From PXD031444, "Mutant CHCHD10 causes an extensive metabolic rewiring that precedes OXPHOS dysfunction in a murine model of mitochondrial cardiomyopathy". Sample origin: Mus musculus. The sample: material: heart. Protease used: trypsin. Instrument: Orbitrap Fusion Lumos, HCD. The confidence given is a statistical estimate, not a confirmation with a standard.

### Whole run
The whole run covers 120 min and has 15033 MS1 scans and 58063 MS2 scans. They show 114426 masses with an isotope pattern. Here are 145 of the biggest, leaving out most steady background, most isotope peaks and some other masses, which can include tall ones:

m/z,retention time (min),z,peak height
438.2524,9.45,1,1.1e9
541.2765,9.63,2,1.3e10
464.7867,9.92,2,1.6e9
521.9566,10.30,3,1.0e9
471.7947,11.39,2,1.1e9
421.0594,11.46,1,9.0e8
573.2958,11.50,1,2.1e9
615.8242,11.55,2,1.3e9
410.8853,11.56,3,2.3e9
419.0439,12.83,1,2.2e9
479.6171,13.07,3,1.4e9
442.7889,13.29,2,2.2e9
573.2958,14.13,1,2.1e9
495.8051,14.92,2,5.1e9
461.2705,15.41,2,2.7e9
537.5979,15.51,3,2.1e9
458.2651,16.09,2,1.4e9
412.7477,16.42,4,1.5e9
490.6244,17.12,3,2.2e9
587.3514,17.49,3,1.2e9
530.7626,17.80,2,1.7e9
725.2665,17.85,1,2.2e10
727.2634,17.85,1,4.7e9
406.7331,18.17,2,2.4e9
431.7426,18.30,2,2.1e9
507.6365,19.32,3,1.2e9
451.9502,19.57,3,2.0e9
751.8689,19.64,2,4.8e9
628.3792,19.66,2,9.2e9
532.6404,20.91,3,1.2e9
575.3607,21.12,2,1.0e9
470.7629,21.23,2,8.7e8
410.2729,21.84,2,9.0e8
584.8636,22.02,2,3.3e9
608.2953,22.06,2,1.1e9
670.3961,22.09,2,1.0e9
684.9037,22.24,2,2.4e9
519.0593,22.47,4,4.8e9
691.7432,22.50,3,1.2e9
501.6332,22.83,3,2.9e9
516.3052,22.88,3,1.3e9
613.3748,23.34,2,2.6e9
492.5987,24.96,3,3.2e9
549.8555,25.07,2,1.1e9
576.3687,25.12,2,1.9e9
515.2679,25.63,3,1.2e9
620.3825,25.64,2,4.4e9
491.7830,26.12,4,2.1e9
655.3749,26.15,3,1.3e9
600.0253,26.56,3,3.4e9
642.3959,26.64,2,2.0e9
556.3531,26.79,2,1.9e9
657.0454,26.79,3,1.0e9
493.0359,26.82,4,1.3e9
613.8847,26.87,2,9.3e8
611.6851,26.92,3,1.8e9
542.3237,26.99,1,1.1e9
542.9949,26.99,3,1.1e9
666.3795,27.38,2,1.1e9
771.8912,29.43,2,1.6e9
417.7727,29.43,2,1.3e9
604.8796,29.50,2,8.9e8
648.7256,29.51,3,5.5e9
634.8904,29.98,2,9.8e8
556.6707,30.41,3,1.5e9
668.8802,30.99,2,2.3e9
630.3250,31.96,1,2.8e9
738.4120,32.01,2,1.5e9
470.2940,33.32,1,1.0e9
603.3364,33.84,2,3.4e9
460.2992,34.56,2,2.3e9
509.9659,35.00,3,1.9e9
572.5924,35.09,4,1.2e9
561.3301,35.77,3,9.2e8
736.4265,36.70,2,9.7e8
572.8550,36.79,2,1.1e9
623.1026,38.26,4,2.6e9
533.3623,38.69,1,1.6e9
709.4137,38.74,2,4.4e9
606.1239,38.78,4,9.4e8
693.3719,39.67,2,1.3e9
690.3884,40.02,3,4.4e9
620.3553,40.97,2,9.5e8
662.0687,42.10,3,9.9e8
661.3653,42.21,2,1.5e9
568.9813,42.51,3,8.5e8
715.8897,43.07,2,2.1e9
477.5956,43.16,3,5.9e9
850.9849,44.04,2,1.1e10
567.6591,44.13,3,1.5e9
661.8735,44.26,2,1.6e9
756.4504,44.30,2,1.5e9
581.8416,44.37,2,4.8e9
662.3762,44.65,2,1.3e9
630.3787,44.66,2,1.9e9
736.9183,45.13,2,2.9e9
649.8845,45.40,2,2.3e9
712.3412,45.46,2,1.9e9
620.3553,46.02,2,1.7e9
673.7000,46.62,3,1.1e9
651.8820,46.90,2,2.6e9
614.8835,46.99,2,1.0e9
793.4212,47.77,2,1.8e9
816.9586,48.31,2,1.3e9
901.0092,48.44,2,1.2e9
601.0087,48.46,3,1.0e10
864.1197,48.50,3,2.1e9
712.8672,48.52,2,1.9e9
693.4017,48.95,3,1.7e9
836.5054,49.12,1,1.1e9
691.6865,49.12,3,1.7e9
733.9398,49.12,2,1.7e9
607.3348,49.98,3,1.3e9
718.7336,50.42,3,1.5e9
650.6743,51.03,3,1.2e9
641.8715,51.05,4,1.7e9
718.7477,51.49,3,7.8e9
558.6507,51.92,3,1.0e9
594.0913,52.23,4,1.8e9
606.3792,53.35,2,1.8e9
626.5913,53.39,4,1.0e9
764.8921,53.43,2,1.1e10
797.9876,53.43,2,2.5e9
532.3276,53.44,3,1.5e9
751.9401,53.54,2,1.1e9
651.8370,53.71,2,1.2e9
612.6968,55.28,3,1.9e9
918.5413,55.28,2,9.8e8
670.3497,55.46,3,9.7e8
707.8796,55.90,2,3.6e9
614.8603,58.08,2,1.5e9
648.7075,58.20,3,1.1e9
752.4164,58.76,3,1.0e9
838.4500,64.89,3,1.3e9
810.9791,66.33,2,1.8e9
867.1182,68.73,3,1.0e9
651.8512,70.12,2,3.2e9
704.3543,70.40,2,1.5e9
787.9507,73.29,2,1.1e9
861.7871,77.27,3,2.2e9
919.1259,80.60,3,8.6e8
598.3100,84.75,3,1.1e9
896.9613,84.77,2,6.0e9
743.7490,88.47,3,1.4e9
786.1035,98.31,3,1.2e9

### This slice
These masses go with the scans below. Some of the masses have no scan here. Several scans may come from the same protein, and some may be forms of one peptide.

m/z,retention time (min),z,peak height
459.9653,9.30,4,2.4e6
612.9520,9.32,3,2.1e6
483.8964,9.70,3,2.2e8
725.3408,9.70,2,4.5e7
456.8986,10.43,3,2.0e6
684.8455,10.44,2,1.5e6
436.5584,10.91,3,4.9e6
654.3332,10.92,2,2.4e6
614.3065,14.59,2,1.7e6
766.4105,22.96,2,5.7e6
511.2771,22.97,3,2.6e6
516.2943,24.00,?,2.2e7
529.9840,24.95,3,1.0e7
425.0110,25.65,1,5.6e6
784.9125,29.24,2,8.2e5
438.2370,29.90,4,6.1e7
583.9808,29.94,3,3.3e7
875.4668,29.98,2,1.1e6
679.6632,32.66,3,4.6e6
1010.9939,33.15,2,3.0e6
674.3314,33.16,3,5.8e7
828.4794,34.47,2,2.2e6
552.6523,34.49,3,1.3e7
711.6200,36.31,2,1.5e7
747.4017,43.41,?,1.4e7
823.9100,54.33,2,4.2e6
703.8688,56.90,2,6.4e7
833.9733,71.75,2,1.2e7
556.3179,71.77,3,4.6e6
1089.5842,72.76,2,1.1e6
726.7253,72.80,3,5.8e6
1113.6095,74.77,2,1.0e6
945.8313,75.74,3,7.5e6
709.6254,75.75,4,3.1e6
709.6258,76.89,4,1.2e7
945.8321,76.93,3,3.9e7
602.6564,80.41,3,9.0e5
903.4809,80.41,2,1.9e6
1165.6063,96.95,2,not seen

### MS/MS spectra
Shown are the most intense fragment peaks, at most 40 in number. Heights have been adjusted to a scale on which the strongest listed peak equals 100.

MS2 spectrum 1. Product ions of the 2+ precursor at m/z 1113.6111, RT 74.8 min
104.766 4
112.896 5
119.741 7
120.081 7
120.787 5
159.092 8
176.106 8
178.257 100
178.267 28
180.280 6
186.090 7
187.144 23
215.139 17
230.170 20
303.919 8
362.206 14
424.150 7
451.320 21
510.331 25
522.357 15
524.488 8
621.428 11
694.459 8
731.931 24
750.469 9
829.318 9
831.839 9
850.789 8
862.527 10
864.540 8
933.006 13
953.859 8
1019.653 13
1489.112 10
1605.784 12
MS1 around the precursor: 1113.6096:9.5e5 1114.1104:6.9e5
Peak labels: 120.081 [F immonium], 159.092 [W immonium], 187.144 [a2+], 215.139 [b2+], 362.206 [b3+], 451.320 [y1+], 522.357 [y2+], 621.428 [y3+], 731.931 [y10++], 750.469 [y4+], 933.006 [y13++], 1019.653 [y6+], 1605.784 [b13+]
Interpretation: TIFWTDSQLDRIEVAK[+304.2071] (confidence 99%)

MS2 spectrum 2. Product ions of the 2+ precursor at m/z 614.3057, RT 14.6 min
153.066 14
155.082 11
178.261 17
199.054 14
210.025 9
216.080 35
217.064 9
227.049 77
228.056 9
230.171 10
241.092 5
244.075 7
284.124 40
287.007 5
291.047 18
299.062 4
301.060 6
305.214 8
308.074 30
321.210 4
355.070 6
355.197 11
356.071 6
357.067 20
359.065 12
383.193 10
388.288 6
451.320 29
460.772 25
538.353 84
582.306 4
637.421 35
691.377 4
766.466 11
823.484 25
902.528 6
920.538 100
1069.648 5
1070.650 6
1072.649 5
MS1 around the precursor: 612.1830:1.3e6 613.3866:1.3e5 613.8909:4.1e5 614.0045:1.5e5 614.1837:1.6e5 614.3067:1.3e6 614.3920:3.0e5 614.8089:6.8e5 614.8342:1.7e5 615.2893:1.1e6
Peak labels: 155.082 [internal PG], 244.075 [b2-CH4SO+], 284.124 [internal PGE], 305.214 [cleaved tag], 308.074 [b2+], 383.193 [internal PGEV], 451.320 [y1+], 460.772 [y6++], 538.353 [y2+], 582.306 [p-CH4SO++], 637.421 [y3+], 766.466 [y4+], 823.484 [y5+], 902.528 [y6-H2O+], 920.538 [y6+]
Interpretation: C[+57.0215]M[+15.9949]PGEVSK[+304.2071] (confidence 99%)

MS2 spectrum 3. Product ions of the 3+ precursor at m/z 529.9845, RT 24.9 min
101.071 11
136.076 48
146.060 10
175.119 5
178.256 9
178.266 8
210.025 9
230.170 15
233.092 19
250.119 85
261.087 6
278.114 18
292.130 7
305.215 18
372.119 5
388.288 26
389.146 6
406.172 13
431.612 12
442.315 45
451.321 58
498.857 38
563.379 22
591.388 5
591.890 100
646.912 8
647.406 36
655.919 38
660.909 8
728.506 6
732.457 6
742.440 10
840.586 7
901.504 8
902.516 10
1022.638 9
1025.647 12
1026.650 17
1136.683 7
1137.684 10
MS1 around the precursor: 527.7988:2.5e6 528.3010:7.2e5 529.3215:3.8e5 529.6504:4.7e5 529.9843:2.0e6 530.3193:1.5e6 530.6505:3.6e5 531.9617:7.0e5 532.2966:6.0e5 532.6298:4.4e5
Peak labels: 101.071 [Q immonium], 136.076 [Y immonium], 250.119 [a2+], 261.087 [b2-NH3+], 278.114 [b2+], 292.130 [internal YQ], 305.215 [cleaved tag], 389.146 [b3-NH3+], 406.172 [b3+], 442.315 [y2++], 451.321 [y1+], 498.857 [y3++], 563.379 [y4++], 591.890 [y5++], 646.912 [y6-H2O++], 647.406 [y6-NH3++], 655.919 [y6++], 732.457 [internal GELK[+304.2071]]
Interpretation: NYQGELK[+304.2071]K[+304.2071] (confidence 99%)

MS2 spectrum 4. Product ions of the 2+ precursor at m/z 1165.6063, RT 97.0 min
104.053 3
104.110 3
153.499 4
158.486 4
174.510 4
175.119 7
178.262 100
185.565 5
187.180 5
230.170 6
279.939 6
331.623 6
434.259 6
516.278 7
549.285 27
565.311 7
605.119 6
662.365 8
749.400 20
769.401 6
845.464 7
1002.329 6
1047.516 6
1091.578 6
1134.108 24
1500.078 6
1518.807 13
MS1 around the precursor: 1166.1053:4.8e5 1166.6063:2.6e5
Peak labels: 104.053 [M immonium], 175.119 [y1+], 434.259 [b1+], 549.285 [b2+], 565.311 [y4+], 662.365 [b3+], 749.400 [b4+]
Interpretation: [+304.2071]-EDLSPFIIQM[+15.9949]AAEYVQR (confidence 90%)

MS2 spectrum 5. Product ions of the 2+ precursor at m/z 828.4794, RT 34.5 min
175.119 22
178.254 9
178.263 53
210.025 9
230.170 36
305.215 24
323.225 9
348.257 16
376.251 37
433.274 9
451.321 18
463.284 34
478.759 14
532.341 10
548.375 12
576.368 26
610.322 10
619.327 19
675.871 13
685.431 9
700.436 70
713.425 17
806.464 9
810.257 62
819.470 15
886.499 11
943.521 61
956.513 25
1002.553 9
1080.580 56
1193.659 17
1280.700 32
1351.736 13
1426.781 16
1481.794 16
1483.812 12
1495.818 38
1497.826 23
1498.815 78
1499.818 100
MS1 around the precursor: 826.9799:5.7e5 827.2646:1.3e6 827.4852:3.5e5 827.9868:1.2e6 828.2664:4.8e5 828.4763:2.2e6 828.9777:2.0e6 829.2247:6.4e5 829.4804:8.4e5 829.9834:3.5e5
Peak labels: 175.119 [y1+], 305.215 [cleaved tag], 348.257 [a1+], 376.251 [b1+], 463.284 [b2+], 478.759 [b7++], 548.375 [a3+], 576.368 [b3+], 619.327 [b10-H2O++], 675.871 [b11-H2O++], 685.431 [a4+], 700.436 [y6+], 713.425 [b4+], 819.470 [p-H2O++], 886.499 [y8+], 943.521 [y9+], 956.513 [b7+], 1080.580 [y10+], 1193.659 [y11+], 1280.700 [y12+]
Interpretation: [+304.2071]-ASLHGGEPTTIIR (confidence 90%)

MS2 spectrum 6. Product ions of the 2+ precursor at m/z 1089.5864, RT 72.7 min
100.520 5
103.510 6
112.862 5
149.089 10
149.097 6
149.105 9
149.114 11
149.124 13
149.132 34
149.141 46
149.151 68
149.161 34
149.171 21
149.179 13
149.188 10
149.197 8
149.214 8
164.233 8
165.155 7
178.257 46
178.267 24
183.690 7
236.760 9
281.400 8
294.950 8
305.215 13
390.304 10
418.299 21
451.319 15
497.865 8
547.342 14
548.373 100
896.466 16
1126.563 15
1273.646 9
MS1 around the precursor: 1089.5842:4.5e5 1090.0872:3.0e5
Peak labels: 305.215 [cleaved tag], 390.304 [a1+], 418.299 [b1+], 451.319 [y1+], 547.342 [b2+], 548.373 [y2+], 896.466 [b5+], 1126.563 [b7+], 1273.646 [b8+]
Interpretation: [+304.2071]-LEFSDETFGSNVPK[+304.2071] (confidence 99%)

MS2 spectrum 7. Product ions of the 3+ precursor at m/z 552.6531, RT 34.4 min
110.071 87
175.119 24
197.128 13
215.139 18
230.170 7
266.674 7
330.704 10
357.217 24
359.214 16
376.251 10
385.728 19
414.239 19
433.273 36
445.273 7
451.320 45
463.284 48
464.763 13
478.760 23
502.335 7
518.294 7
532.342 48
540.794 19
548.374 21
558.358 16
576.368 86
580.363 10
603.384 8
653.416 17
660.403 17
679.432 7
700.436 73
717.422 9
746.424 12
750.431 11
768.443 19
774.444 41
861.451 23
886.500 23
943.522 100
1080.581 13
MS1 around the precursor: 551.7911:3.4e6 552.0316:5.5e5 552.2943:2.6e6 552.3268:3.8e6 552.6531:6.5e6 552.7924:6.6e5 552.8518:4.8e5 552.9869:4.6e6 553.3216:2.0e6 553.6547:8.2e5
Same neutral mass as scan 5, at another charge and at about the same time. Shared peaks include scan 5's b2+, b3+, b7++, y1+, y6+, y8+, y9+ and y10+.
Peak labels: 110.071 [H immonium], 175.119 [y1+], 197.128 [internal TI-H2O], 215.139 [internal TI], 357.217 [b4++], 376.251 [b1+], 385.728 [b5++], 414.239 [b6++], 445.273 [b2-H2O+], 463.284 [b2+], 478.760 [b7++], 502.335 [y4+], 540.794 [y10++], 548.374 [a3+], 558.358 [b3-H2O+], 576.368 [b3+], 603.384 [y5+], 700.436 [y6+], 886.500 [y8+], 943.522 [y9+], 1080.581 [y10+]
Interpretation: [+304.2071]-ASLHGGEPTTIIR (confidence 99%)
Likely also present: [+304.2071]-GAVQGGLDTTK[+304.2071] (3+, m/z 552.33): 433.273 [b2+], 451.320 [y1+], 532.342 [b3+], 653.416 [y3+], 660.403 [b4+], 717.422 [b5+], 768.443 [y4+], 774.444 [b6+]

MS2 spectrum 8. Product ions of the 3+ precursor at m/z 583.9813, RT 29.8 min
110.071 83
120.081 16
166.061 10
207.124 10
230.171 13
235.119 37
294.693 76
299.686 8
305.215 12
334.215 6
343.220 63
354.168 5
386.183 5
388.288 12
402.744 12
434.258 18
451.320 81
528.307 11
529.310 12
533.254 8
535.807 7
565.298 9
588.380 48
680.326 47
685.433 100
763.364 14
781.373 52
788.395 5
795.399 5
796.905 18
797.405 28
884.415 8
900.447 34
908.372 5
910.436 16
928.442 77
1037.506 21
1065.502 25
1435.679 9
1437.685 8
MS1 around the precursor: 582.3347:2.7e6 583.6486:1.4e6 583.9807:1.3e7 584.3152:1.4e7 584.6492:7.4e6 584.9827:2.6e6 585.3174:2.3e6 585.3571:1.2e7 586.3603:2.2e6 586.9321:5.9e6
Peak labels: 110.071 [H immonium], 120.081 [F immonium], 207.124 [internal HP-CO], 235.119 [internal HP], 294.693 [y2++], 305.215 [cleaved tag], 343.220 [y3++], 386.183 [internal TFH], 434.258 [b1+], 451.320 [y1+], 533.254 [b6++], 535.807 [y6++], 565.298 [b2+], 588.380 [y2+], 680.326 [b3+], 685.433 [y3+], 763.364 [b4-H2O+], 781.373 [b4+], 900.447 [a5+], 910.436 [b5-H2O+], 928.442 [b5+], 1037.506 [a6+], 1065.502 [b6+]
Interpretation: [+304.2071]-EMDTFHPHK[+304.2071] (confidence 99%)

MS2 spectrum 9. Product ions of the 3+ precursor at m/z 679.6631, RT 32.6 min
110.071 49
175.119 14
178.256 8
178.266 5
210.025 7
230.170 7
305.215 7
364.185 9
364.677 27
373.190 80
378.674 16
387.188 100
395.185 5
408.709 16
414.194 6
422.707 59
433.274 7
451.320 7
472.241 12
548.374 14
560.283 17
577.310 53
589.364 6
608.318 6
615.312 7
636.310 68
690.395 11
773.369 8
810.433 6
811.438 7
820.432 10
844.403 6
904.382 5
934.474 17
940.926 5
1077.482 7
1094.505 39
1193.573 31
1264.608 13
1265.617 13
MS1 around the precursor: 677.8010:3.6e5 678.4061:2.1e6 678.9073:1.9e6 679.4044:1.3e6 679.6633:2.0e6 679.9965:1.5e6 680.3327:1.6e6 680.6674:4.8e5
Peak labels: -
Interpretation: unassigned

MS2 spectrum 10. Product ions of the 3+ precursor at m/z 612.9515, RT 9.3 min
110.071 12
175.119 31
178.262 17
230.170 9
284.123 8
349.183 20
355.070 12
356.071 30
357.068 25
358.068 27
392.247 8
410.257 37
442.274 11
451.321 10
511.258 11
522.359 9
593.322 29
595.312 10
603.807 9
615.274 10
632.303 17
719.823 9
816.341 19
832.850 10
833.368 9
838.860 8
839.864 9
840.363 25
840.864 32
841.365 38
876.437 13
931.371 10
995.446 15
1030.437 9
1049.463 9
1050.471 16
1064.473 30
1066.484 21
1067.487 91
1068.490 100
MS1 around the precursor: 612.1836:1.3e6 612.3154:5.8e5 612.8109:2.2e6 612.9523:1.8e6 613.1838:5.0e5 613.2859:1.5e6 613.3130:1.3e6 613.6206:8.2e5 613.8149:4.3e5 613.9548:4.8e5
Peak labels: 110.071 [H immonium], 175.119 [y1+], 511.258 [b6++], 719.823 [b9++], 816.341 [y6+], 931.371 [y7+], 1030.437 [y8+]
Interpretation: [+304.2071]-AC[+57.0215]RDVDEC[+57.0215]QHSR (confidence 90%)

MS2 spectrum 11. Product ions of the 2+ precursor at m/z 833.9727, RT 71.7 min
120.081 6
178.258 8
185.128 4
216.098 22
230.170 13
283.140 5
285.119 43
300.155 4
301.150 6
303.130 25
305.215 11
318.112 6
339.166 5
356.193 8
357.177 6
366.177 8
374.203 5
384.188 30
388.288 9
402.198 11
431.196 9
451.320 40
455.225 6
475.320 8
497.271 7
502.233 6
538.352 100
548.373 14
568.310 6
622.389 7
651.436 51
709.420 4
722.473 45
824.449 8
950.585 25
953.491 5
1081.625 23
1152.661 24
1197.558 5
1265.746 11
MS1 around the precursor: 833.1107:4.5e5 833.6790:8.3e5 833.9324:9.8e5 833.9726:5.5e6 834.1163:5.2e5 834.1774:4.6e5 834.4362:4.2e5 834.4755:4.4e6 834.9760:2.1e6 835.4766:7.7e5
Peak labels: 185.128 [internal IA], 216.098 [b2+], 283.140 [internal NSV-H2O], 285.119 [b3-H2O+], 300.155 [internal DLA], 301.150 [internal NSV], 303.130 [b3+], 305.215 [cleaved tag], 318.112 [internal AMD], 374.203 [a4+], 384.188 [b4-H2O+], 402.198 [b4+], 431.196 [internal IAMD], 451.320 [y1+], 497.271 [b5-H2O+], 538.352 [y2+], 568.310 [b6-H2O+], 651.436 [y3+], 722.473 [y4+], 950.585 [y6+], 1081.625 [y7+], 1152.661 [y8+], 1265.746 [y9+]
Interpretation: TNSVIAMDLAISK[+304.2071] (confidence 99%)

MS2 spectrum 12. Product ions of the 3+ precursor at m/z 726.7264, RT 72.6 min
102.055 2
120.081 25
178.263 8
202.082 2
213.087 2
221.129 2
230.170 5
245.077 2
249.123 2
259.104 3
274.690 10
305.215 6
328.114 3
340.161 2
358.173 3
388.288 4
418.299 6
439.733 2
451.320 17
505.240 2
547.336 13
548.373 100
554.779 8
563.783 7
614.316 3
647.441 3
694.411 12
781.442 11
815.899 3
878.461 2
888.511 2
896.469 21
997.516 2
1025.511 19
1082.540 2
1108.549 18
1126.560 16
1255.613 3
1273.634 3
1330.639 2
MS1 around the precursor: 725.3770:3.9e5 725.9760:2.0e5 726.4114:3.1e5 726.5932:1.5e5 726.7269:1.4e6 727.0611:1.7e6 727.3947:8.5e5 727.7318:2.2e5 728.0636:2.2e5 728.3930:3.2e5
Same neutral mass as scan 6, in a different charge state and at about the same time. The peaks in common include scan 6's b1+, b2+, b5+, b7+, b8+, y1+ and y2+.
Peak labels: 102.055 [E immonium], 120.081 [F immonium], 202.082 [internal SN], 221.129 [internal TF-CO], 245.077 [internal DE], 249.123 [internal TF], 259.104 [internal GSN], 274.690 [y2++], 305.215 [cleaved tag], 358.173 [internal GSNV], 418.299 [b1+], 451.320 [y1+], 547.336 [b2+], 548.373 [y2+], 647.441 [y3+], 694.411 [b3+], 781.442 [b4+], 878.461 [b5-H2O+], 888.511 [y6-NH3+], 896.469 [b5+], 997.516 [a6+], 1025.511 [b6+], 1108.549 [b7-H2O+], 1126.560 [b7+], 1255.613 [b8-H2O+], 1273.634 [b8+], 1330.639 [b9+]
Interpretation: [+304.2071]-LEFSDETFGSNVPK[+304.2071] (confidence 99%)

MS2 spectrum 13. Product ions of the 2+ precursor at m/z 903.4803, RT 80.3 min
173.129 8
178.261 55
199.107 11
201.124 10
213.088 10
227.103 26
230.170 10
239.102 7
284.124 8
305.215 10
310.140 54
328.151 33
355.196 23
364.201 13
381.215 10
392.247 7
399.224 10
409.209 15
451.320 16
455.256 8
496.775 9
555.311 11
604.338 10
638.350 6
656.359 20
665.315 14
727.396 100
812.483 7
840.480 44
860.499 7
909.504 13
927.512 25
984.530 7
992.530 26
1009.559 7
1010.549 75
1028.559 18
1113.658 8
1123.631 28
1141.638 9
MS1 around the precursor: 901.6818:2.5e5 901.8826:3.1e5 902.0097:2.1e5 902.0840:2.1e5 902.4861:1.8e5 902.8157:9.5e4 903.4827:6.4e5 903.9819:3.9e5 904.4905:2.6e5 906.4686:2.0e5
Peak labels: 173.129 [internal IS-CO], 199.107 [internal PE-CO], 201.124 [internal IS], 227.103 [internal PE], 239.102 [y2+], 305.215 [cleaved tag], 310.140 [internal PET-H2O], 328.151 [internal PET], 392.247 [b1+], 399.224 [internal STIP], 555.311 [b2+], 638.350 [b3-H2O+], 656.359 [b3+], 665.315 [y6+], 727.396 [b4+], 812.483 [a5+], 840.480 [b5+], 909.504 [b6-H2O+], 927.512 [b6+], 1010.549 [b7-H2O+], 1028.559 [b7+], 1123.631 [b8-H2O+], 1141.638 [b8+]
Interpretation: [+304.2071]-SYTAISTIPETVGY (confidence 99%)

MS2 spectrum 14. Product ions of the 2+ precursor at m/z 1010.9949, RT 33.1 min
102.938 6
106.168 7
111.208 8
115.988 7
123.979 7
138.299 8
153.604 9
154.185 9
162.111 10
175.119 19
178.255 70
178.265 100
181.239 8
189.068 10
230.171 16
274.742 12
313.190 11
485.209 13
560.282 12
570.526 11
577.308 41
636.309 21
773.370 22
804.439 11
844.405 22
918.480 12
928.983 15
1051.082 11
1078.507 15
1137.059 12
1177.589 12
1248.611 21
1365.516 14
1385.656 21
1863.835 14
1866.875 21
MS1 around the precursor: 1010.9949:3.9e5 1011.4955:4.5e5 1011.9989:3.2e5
Peak labels: 175.119 [y1+], 560.282 [y5-NH3+], 577.308 [y5+], 636.309 [b3+], 773.370 [b4+], 804.439 [y7+], 844.405 [b5+], 918.480 [y8+], 1078.507 [y9+], 1177.589 [y10+], 1248.611 [y11+]
Interpretation: [+304.2071]-C[+57.0215]GNHAVC[+57.0215]NNLPGTFR (confidence 99%)

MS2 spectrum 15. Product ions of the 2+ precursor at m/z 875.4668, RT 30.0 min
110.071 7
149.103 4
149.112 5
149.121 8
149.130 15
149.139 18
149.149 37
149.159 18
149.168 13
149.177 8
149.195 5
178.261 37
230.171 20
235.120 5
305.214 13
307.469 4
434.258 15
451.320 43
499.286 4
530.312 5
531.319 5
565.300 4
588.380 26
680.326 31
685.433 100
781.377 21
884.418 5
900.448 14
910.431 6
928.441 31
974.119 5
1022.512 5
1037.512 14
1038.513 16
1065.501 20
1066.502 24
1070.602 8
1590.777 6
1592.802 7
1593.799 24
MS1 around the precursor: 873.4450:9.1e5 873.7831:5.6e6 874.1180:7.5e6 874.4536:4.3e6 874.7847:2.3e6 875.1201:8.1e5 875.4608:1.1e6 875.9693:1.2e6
Same neutral mass as scan 8, in a different charge state and at about the same time. Recurring here: scan 8's b2+, b3+, b4+, b5+, b6+, y1+, y2+ and y3+.
Peak labels: 110.071 [H immonium], 235.120 [internal HP], 305.214 [cleaved tag], 434.258 [b1+], 451.320 [y1+], 565.300 [b2+], 588.380 [y2+], 680.326 [b3+], 685.433 [y3+], 781.377 [b4+], 900.448 [a5+], 910.431 [b5-H2O+], 928.441 [b5+], 1037.512 [a6+], 1038.513 [a6+ isotope], 1065.501 [b6+], 1066.502 [b6+ isotope], 1070.602 [y6+]
Interpretation: [+304.2071]-EMDTFHPHK[+304.2071] (confidence 99%)

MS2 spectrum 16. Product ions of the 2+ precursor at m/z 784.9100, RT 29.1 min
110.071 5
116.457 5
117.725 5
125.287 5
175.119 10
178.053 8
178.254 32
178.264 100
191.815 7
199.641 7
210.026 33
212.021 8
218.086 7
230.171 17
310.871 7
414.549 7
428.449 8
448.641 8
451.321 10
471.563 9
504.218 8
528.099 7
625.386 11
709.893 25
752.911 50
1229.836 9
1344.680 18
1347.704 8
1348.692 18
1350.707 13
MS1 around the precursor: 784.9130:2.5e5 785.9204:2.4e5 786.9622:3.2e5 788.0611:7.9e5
Peak labels: -
Interpretation: no peptide assigned

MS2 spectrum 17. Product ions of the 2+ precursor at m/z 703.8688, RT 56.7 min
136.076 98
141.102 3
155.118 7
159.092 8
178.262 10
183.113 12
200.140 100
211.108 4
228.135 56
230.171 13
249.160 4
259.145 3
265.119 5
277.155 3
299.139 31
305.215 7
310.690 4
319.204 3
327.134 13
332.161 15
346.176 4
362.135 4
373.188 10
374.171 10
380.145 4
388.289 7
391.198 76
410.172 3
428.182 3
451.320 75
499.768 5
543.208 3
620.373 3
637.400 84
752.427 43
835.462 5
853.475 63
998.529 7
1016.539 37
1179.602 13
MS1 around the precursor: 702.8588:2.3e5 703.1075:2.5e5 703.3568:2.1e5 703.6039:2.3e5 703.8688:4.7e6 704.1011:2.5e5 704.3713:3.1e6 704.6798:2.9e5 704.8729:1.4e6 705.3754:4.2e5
Peak labels: 136.076 [Y immonium], 159.092 [W immonium], 200.140 [a2+], 211.108 [b2-NH3+], 228.135 [b2+], 249.160 [internal LY-CO], 265.119 [internal YT], 277.155 [internal LY], 299.139 [internal YY-CO], 305.215 [cleaved tag], 327.134 [internal YY], 362.135 [internal YTD-H2O], 373.188 [b3-H2O+], 374.171 [b3-NH3+], 380.145 [internal YTD], 391.198 [b3+], 410.172 [internal YYT-H2O], 428.182 [internal YYT], 451.320 [y1+], 499.768 [y5-H2O++], 543.208 [internal YYTD], 620.373 [y2-NH3+], 637.400 [y2+], 752.427 [y3+], 835.462 [y4-H2O+], 853.475 [y4+], 998.529 [y5-H2O+], 1016.539 [y5+], 1179.602 [y6+]
Interpretation: NLYYTDWK[+304.2071] (confidence 99%)

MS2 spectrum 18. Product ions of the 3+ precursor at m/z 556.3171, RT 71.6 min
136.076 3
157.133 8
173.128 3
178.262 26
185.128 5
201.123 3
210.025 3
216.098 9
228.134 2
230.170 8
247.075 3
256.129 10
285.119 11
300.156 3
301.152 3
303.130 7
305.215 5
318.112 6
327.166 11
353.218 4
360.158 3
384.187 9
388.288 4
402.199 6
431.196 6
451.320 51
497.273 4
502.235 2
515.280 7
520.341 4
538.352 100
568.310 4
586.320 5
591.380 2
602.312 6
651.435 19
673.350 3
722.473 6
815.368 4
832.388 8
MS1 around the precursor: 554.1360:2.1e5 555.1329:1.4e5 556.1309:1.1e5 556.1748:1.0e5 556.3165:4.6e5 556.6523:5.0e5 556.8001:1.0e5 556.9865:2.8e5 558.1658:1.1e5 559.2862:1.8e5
Same neutral mass as scan 11, in a different charge state and at about the same time. Recurring here: that scan's b2+, b3+, b4+, y1+, y2+, y3+ and y4+.
Peak labels: 157.133 [internal IA-CO], 173.128 [internal IS-CO], 185.128 [internal IA], 201.123 [internal IS], 216.098 [b2+], 247.075 [internal MD], 285.119 [b3-H2O+], 300.156 [internal DLA], 301.152 [internal NSV], 303.130 [b3+], 305.215 [cleaved tag], 318.112 [internal AMD], 360.158 [internal MDL], 384.187 [b4-H2O+], 402.199 [b4+], 431.196 [internal IAMD], 451.320 [y1+], 497.273 [b5-H2O+], 515.280 [b5+], 520.341 [y2-H2O+], 538.352 [y2+], 568.310 [b6-H2O+], 586.320 [b6+], 651.435 [y3+], 722.473 [y4+], 815.368 [b8-NH3+], 832.388 [b8+]
Interpretation: TNSVIAMDLAISK[+304.2071] (confidence 99%)

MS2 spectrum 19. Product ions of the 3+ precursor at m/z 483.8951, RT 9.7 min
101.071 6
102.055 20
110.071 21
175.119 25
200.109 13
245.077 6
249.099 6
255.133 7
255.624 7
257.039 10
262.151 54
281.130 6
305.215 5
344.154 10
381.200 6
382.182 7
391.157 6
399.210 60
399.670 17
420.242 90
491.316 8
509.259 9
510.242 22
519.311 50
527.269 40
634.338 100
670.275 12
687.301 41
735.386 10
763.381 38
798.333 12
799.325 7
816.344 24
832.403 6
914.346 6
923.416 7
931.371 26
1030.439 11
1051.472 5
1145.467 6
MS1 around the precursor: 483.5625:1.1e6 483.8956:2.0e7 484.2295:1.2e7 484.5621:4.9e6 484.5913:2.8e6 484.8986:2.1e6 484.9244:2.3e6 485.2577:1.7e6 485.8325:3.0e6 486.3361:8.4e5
Against scan 10, this peptide measures about 387.17 Da lighter. Recurring here: scan 10's y1+, y6+, y7+ and y8+.
Peak labels: 101.071 [Q immonium], 102.055 [E immonium], 110.071 [H immonium], 175.119 [y1+], 200.109 [y3++], 245.077 [internal DE], 255.133 [y4-H2O++], 255.624 [y4-NH3++], 262.151 [y2+], 305.215 [cleaved tag], 344.154 [y5++], 381.200 [y3-H2O+], 382.182 [y3-NH3+], 399.210 [y3+], 399.670 [y6-H2O++], 420.242 [b1+], 491.316 [a2+], 509.259 [y4-H2O+], 510.242 [y4-NH3+], 519.311 [b2+], 527.269 [y4+], 634.338 [b3+], 670.275 [y5-NH3+], 687.301 [y5+], 735.386 [a4+], 763.381 [b4+], 798.333 [y6-H2O+], 816.344 [y6+], 914.346 [y7-NH3+], 923.416 [b5+], 931.371 [y7+], 1030.439 [y8+], 1051.472 [b6+]
Interpretation: [+304.2071]-DVDEC[+57.0215]QHSR (confidence 99%)

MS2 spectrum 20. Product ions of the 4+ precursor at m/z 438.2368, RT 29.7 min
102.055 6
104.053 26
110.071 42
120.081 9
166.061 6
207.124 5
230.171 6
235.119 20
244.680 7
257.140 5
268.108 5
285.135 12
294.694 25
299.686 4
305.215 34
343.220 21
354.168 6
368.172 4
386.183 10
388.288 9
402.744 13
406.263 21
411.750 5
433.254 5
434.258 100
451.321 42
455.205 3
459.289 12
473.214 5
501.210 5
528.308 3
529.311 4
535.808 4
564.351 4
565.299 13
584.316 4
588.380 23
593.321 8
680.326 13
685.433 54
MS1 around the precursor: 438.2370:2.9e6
Same neutral mass as scan 15, in a different charge state and at about the same time. Shared peaks include scan 15's b1+, b2+, b3+, y1+, y2+ and y3+.
Peak labels: 102.055 [E immonium], 104.053 [M immonium], 110.071 [H immonium], 120.081 [F immonium], 207.124 [internal HP-CO], 235.119 [internal HP], 257.140 [internal FH-CO], 285.135 [internal FH], 294.694 [y2++], 305.215 [cleaved tag], 343.220 [y3++], 368.172 [internal TFH-H2O], 386.183 [internal TFH], 406.263 [a1+], 411.750 [y4++], 434.258 [b1+], 451.321 [y1+], 501.210 [internal DTFH], 535.808 [y6++], 565.299 [b2+], 584.316 [y7-H2O++], 588.380 [y2+], 593.321 [y7++], 680.326 [b3+], 685.433 [y3+]
Interpretation: [+304.2071]-EMDTFHPHK[+304.2071] (confidence 99%)

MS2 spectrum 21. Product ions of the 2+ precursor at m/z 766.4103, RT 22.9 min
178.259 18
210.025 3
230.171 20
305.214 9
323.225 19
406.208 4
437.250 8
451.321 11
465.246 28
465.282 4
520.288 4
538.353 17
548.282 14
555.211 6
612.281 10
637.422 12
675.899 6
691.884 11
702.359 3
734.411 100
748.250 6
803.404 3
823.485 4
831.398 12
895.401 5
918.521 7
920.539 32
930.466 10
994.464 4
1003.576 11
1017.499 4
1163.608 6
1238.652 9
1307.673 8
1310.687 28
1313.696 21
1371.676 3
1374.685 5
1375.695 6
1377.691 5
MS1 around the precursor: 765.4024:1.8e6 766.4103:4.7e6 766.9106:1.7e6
Against scan 2, this peptide measures about 304.21 Da heavier. Shared peaks include scan 2's y1+, y2+, y3+, y5+ and y6+. Moved by the same mass: that scan's b2+ to 612.281.
Peak labels: 305.214 [cleaved tag], 437.250 [a1+], 451.321 [y1+], 465.246 [b1+], 538.353 [y2+], 548.282 [b2-CH4SO+], 612.281 [b2+], 637.422 [y3+], 702.359 [b4-CH4SO+], 734.411 [p-CH4SO++], 823.485 [y5+], 831.398 [b5-CH4SO+], 895.401 [b5+], 920.539 [y6+], 930.466 [b6-CH4SO+], 994.464 [b6+], 1003.576 [y7-CH4SO+], 1017.499 [b7-CH4SO+]
Interpretation: [+304.2071]-C[+57.0215]M[+15.9949]PGEVSK[+304.2071] (confidence 99%)

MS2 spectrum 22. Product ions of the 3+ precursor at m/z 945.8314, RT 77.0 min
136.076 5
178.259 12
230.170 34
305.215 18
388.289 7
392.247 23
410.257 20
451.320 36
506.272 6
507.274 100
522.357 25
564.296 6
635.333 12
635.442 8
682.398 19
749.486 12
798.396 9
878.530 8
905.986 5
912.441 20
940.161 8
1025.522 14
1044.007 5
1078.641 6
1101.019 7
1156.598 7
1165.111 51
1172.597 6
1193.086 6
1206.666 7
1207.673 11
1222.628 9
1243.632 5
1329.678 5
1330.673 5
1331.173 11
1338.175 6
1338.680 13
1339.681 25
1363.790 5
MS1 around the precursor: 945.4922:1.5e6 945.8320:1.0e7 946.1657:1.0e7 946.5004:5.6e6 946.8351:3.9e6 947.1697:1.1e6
Peak labels: 136.076 [Y immonium], 305.215 [cleaved tag], 392.247 [b1+], 451.320 [y1+], 507.274 [b2+], 522.357 [y2+], 564.296 [b3+], 635.333 [b4+], 635.442 [y3+], 682.398 [y9++], 749.486 [y4+], 798.396 [b5+], 878.530 [y5+], 905.986 [y13++], 912.441 [b6+], 940.161 [p-NH3+++], 1025.522 [b7+], 1044.007 [b16++], 1078.641 [y7+], 1101.019 [b17++], 1156.598 [y18-NH3++], 1165.111 [y18++], 1172.597 [b8+], 1193.086 [b19++], 1222.628 [y19++], 1243.632 [b9+], 1363.790 [y9+]
Interpretation: [+304.2071]-SN[+0.9840]GAYNIFANDRESIENLAK[+304.2071] (confidence 99%)

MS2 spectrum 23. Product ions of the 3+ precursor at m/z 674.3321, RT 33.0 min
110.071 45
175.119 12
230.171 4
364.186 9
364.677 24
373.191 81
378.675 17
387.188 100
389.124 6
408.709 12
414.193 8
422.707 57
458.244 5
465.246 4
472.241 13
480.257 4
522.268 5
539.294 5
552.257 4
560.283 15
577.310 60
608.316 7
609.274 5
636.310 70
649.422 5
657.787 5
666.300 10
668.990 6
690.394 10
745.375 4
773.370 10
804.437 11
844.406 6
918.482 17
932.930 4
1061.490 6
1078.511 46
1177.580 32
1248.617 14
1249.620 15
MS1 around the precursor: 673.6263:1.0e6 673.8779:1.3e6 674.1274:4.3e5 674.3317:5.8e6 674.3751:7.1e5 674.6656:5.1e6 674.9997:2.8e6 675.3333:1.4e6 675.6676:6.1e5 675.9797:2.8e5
The same neutral mass as scan 14, at another charge and at about the same time. Recurring here: that scan's b5+, y1+, y5+, y7+, y8+, y9+, y10+ and y11+.
Peak labels: 110.071 [H immonium], 175.119 [y1+], 378.675 [b4-NH3++], 387.188 [b4++], 389.124 [internal C[+57.0215]NN], 414.193 [b5-NH3++], 422.707 [b5++], 465.246 [b1+], 472.241 [b6++], 480.257 [y4+], 522.268 [b2+], 552.257 [b7++], 560.283 [y5-NH3+], 577.310 [y5+], 608.316 [a3+], 609.274 [b8++], 636.310 [b3+], 657.787 [b9-NH3++], 666.300 [b9++], 690.394 [y6+], 745.375 [a4+], 773.370 [b4+], 804.437 [y7+], 844.406 [b5+], 918.482 [y8+], 1061.490 [y9-NH3+], 1078.511 [y9+], 1177.580 [y10+], 1248.617 [y11+], 1249.620 [y11+ isotope]
Interpretation: [+304.2071]-C[+57.0215]GNHAVC[+57.0215]NNLPGTFR (confidence 99%)

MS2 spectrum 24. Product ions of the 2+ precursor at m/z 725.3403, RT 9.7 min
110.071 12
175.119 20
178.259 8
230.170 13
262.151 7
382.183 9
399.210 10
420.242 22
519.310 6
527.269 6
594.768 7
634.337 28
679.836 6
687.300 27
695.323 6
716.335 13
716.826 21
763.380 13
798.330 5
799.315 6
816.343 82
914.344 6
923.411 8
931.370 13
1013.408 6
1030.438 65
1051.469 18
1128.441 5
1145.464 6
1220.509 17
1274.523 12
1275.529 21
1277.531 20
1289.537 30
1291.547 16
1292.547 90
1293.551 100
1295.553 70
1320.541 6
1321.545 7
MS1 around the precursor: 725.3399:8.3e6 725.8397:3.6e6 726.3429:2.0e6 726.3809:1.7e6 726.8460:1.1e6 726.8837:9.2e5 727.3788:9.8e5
The same neutral mass as scan 19, in a different charge state and at about the same time. Recurring here: scan 19's y1+, y2+, y3+, y4+, y5+, y6+, y7+ and y8+.
Peak labels: 110.071 [H immonium], 175.119 [y1+], 262.151 [y2+], 382.183 [y3-NH3+], 399.210 [y3+], 420.242 [b1+], 519.310 [b2+], 527.269 [y4+], 594.768 [b7++], 634.337 [b3+], 687.300 [y5+], 716.335 [p-H2O++], 716.826 [p-NH3++], 763.380 [b4+], 798.330 [y6-H2O+], 799.315 [y6-NH3+], 816.343 [y6+], 914.344 [y7-NH3+], 923.411 [b5+], 931.370 [y7+], 1013.408 [y8-NH3+], 1030.438 [y8+], 1051.469 [b6+]
Interpretation: [+304.2071]-DVDEC[+57.0215]QHSR (confidence 99%)

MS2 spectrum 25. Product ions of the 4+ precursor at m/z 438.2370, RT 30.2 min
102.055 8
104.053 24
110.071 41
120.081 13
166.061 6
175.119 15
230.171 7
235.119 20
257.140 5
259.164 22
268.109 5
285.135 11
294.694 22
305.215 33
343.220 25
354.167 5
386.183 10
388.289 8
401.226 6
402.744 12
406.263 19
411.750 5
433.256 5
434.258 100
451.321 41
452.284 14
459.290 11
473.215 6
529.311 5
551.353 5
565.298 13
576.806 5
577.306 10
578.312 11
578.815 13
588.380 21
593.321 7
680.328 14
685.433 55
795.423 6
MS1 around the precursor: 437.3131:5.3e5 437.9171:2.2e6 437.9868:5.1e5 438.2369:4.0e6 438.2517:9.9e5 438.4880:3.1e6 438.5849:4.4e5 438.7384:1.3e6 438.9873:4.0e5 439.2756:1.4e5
Same neutral mass as scan 15, in a different charge state and at about the same time. Shared peaks include that scan's b1+, b2+, b3+, y1+, y2+ and y3+.
Peak labels: 102.055 [E immonium], 104.053 [M immonium], 110.071 [H immonium], 120.081 [F immonium], 235.119 [internal HP], 257.140 [internal FH-CO], 285.135 [internal FH], 294.694 [y2++], 305.215 [cleaved tag], 343.220 [y3++], 386.183 [internal TFH], 406.263 [a1+], 411.750 [y4++], 434.258 [b1+], 451.321 [y1+], 565.298 [b2+], 588.380 [y2+], 593.321 [y7++], 680.328 [b3+], 685.433 [y3+]
Interpretation: [+304.2071]-EMDTFHPHK[+304.2071] (confidence 99%)

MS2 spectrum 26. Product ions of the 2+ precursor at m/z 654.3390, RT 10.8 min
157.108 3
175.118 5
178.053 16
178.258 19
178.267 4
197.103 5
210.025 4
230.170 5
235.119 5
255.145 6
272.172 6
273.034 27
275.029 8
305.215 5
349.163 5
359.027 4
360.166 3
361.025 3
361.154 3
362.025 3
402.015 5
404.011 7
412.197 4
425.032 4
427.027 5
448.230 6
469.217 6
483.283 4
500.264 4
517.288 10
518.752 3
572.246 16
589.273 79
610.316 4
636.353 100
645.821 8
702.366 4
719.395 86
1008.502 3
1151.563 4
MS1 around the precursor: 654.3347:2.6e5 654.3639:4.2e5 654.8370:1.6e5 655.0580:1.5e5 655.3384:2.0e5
Peak labels: 157.108 [y1-H2O+], 175.118 [y1+], 197.103 [b2-NH3+], 235.119 [internal PH], 255.145 [y2-NH3+], 272.172 [y2+], 349.163 [internal PHN], 360.166 [b3-NH3+], 412.197 [b7++], 448.230 [internal PHNV], 469.217 [b8++], 518.752 [b9++], 572.246 [b5-NH3+], 589.273 [b5+], 645.821 [p-NH3++], 702.366 [y6-NH3+], 719.395 [y6+], 1151.563 [y10+]
Interpretation: RGYPDPHNVPR (confidence 90%)

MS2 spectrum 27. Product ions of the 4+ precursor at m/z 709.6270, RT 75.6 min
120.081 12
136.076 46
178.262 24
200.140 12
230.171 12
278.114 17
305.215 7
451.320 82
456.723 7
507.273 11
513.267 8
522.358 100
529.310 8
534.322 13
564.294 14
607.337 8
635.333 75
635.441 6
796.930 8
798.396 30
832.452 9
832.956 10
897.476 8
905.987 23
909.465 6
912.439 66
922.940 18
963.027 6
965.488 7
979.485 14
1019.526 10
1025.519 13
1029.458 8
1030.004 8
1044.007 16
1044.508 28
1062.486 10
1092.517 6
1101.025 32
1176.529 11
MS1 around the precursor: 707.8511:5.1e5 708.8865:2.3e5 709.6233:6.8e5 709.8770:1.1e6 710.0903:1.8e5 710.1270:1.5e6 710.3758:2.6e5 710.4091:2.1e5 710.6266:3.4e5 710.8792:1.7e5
The same neutral mass as scan 22, in a different charge state. Recurring here: that scan's b6+, b7+, b16++, b17++, y1+, y2+, y3+ and y13++.
Peak labels: 120.081 [F immonium], 136.076 [Y immonium], 278.114 [internal YN], 305.215 [cleaved tag], 451.320 [y1+], 507.273 [b2+], 522.358 [y2+], 564.294 [b3+], 607.337 [a4+], 635.333 [b4+], 635.441 [y3+], 796.930 [y11++], 798.396 [b5+], 832.452 [y12++], 832.956 [y12++ isotope], 897.476 [y13-NH3++], 905.987 [y13++], 912.439 [b6+], 922.940 [b14++], 979.485 [b15++], 1025.519 [b7+], 1044.007 [b16++], 1044.508 [b16++ isotope], 1092.517 [b17-NH3++], 1101.025 [b17++]
Interpretation: [+304.2071]-SN[+0.9840]GAYNIFANDRESIENLAK[+304.2071] (confidence 98%)

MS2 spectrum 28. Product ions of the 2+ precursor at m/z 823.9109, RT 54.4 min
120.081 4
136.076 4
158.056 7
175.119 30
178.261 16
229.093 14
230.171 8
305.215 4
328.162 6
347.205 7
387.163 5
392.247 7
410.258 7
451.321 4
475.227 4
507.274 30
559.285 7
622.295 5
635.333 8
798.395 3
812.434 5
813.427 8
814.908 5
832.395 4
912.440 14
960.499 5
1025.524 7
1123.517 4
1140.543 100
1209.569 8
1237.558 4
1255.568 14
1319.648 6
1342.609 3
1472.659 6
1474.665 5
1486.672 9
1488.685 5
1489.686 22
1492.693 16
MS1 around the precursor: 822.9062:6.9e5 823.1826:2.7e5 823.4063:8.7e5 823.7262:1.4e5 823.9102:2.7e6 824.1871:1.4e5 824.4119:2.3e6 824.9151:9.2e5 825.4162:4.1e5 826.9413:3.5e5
Relative to scan 22, this peptide measures about 1188.67 Da lighter. The peaks in common include that scan's b1+, b2+, b4+, b5+, b6+ and b7+. Moved by the same mass: scan 22's y9+ to 175.119 (y1+ here).
Peak labels: 120.081 [F immonium], 136.076 [Y immonium], 175.119 [y1+], 305.215 [cleaved tag], 387.163 [y3-NH3+], 392.247 [b1+], 475.227 [y4+], 507.274 [b2+], 622.295 [y5+], 635.333 [b4+], 798.395 [b5+], 814.908 [p-H2O++], 832.395 [y7-NH3+], 912.440 [b6+], 1025.524 [b7+], 1123.517 [y10-NH3+], 1140.543 [y10+], 1237.558 [y11-H2O+], 1255.568 [y11+]
Interpretation: [+304.2071]-SN[+0.9840]GAYNIFANDR (confidence 99%)

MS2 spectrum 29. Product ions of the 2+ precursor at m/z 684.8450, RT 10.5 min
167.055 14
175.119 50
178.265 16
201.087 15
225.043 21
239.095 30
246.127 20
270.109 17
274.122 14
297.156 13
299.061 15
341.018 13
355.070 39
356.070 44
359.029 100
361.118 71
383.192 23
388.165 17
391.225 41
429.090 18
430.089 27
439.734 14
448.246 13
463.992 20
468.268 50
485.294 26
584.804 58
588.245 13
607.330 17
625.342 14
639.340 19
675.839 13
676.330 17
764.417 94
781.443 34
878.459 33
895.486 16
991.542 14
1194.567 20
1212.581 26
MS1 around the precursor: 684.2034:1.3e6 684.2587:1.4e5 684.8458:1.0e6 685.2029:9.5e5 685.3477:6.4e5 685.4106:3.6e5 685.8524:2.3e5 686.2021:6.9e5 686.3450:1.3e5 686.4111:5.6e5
Peak labels: 175.119 [y1+], 201.087 [b2+], 246.127 [internal C[+57.0215]L-CO], 274.122 [internal C[+57.0215]L], 297.156 [internal PAQ], 361.118 [b3+], 388.165 [internal C[+57.0215]LN], 391.225 [y7++], 439.734 [y8-NH3++], 448.246 [y8++], 468.268 [y4-NH3+], 485.294 [y4+], 584.804 [y10++], 588.245 [b5+], 607.330 [internal PAQPGR], 675.839 [p-H2O++], 676.330 [p-NH3++], 764.417 [y7-NH3+], 781.443 [y7+], 878.459 [y8-NH3+], 895.486 [y8+], 991.542 [y9-NH3+], 1194.567 [b11+]
Interpretation: AEC[+57.0215]LNPAQPGRR (confidence 99%)

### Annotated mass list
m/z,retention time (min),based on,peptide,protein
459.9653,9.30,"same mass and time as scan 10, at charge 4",[+304.2071]-AC[+57.0215]RDVDEC[+57.0215]QHSR,Nid1
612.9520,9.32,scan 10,[+304.2071]-AC[+57.0215]RDVDEC[+57.0215]QHSR,Nid1
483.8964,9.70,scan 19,[+304.2071]-DVDEC[+57.0215]QHSR,Nid1
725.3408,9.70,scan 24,[+304.2071]-DVDEC[+57.0215]QHSR,Nid1
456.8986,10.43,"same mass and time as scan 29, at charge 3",AEC[+57.0215]LNPAQPGRR,Nid1
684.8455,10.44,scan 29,AEC[+57.0215]LNPAQPGRR,Nid1
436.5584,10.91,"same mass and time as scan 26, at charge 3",RGYPDPHNVPR,Nid1
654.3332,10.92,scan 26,RGYPDPHNVPR,Nid1
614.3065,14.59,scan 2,C[+57.0215]M[+15.9949]PGEVSK[+304.2071],Nid1
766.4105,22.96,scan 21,[+304.2071]-C[+57.0215]M[+15.9949]PGEVSK[+304.2071],Nid1
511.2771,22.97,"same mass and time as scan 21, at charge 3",[+304.2071]-C[+57.0215]M[+15.9949]PGEVSK[+304.2071],Nid1
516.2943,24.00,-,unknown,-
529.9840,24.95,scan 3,NYQGELK[+304.2071]K[+304.2071],Gfm1
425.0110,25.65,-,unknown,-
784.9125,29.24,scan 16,unknown,-
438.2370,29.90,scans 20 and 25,[+304.2071]-EMDTFHPHK[+304.2071],Nid1
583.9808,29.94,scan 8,[+304.2071]-EMDTFHPHK[+304.2071],Nid1
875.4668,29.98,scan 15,[+304.2071]-EMDTFHPHK[+304.2071],Nid1
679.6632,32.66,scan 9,unknown,-
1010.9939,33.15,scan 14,[+304.2071]-C[+57.0215]GNHAVC[+57.0215]NNLPGTFR,Nid1
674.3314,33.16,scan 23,[+304.2071]-C[+57.0215]GNHAVC[+57.0215]NNLPGTFR,Nid1
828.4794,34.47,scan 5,[+304.2071]-ASLHGGEPTTIIR,Nid1
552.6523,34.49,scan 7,[+304.2071]-ASLHGGEPTTIIR,Nid1
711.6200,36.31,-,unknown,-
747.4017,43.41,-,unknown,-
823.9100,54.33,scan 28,[+304.2071]-SN[+0.9840]GAYNIFANDR,Nid1
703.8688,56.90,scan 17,NLYYTDWK[+304.2071],Nid1
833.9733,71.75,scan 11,TNSVIAMDLAISK[+304.2071],Nid1
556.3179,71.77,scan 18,TNSVIAMDLAISK[+304.2071],Nid1
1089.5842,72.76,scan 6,[+304.2071]-LEFSDETFGSNVPK[+304.2071],Gfm1
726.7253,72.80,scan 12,[+304.2071]-LEFSDETFGSNVPK[+304.2071],Gfm1
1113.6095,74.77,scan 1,TIFWTDSQLDRIEVAK[+304.2071],Nid1
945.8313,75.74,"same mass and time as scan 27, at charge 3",[+304.2071]-SN[+0.9840]GAYNIFANDRESIENLAK[+304.2071],Nid1
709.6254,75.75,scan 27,[+304.2071]-SN[+0.9840]GAYNIFANDRESIENLAK[+304.2071],Nid1
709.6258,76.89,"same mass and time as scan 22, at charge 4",[+304.2071]-SN[+0.9840]GAYNIFANDRESIENLAK[+304.2071],Nid1
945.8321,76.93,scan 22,[+304.2071]-SN[+0.9840]GAYNIFANDRESIENLAK[+304.2071],Nid1
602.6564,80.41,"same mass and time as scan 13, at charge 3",[+304.2071]-SYTAISTIPETVGY,Nid1
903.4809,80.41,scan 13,[+304.2071]-SYTAISTIPETVGY,Nid1
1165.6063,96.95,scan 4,[+304.2071]-EDLSPFIIQM[+15.9949]AAEYVQR,Nid1

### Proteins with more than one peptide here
- Scans 1, 2, 4, 5, 7, 8, 10, 11, 13, 14, 15, 17, 18, 19, 20, 21, 22, 23, 24, 25, 26, 27, 28 and 29: 15 peptides of Nidogen-1 (Nid1, P10493). These scans cover residues 124-140, 232-251, 318-328, 467-480, 719-733, 797-808, 837-844, 1003-1015, 1032-1047, 1131-1142 and 1160-1189 of its 1245 residues.
- Scans 3, 6 and 12: 2 peptides of Elongation factor G, mitochondrial (Gfm1, Q8K0D5). These scans cover residues 373-380 and 567-580 of its 751 residues.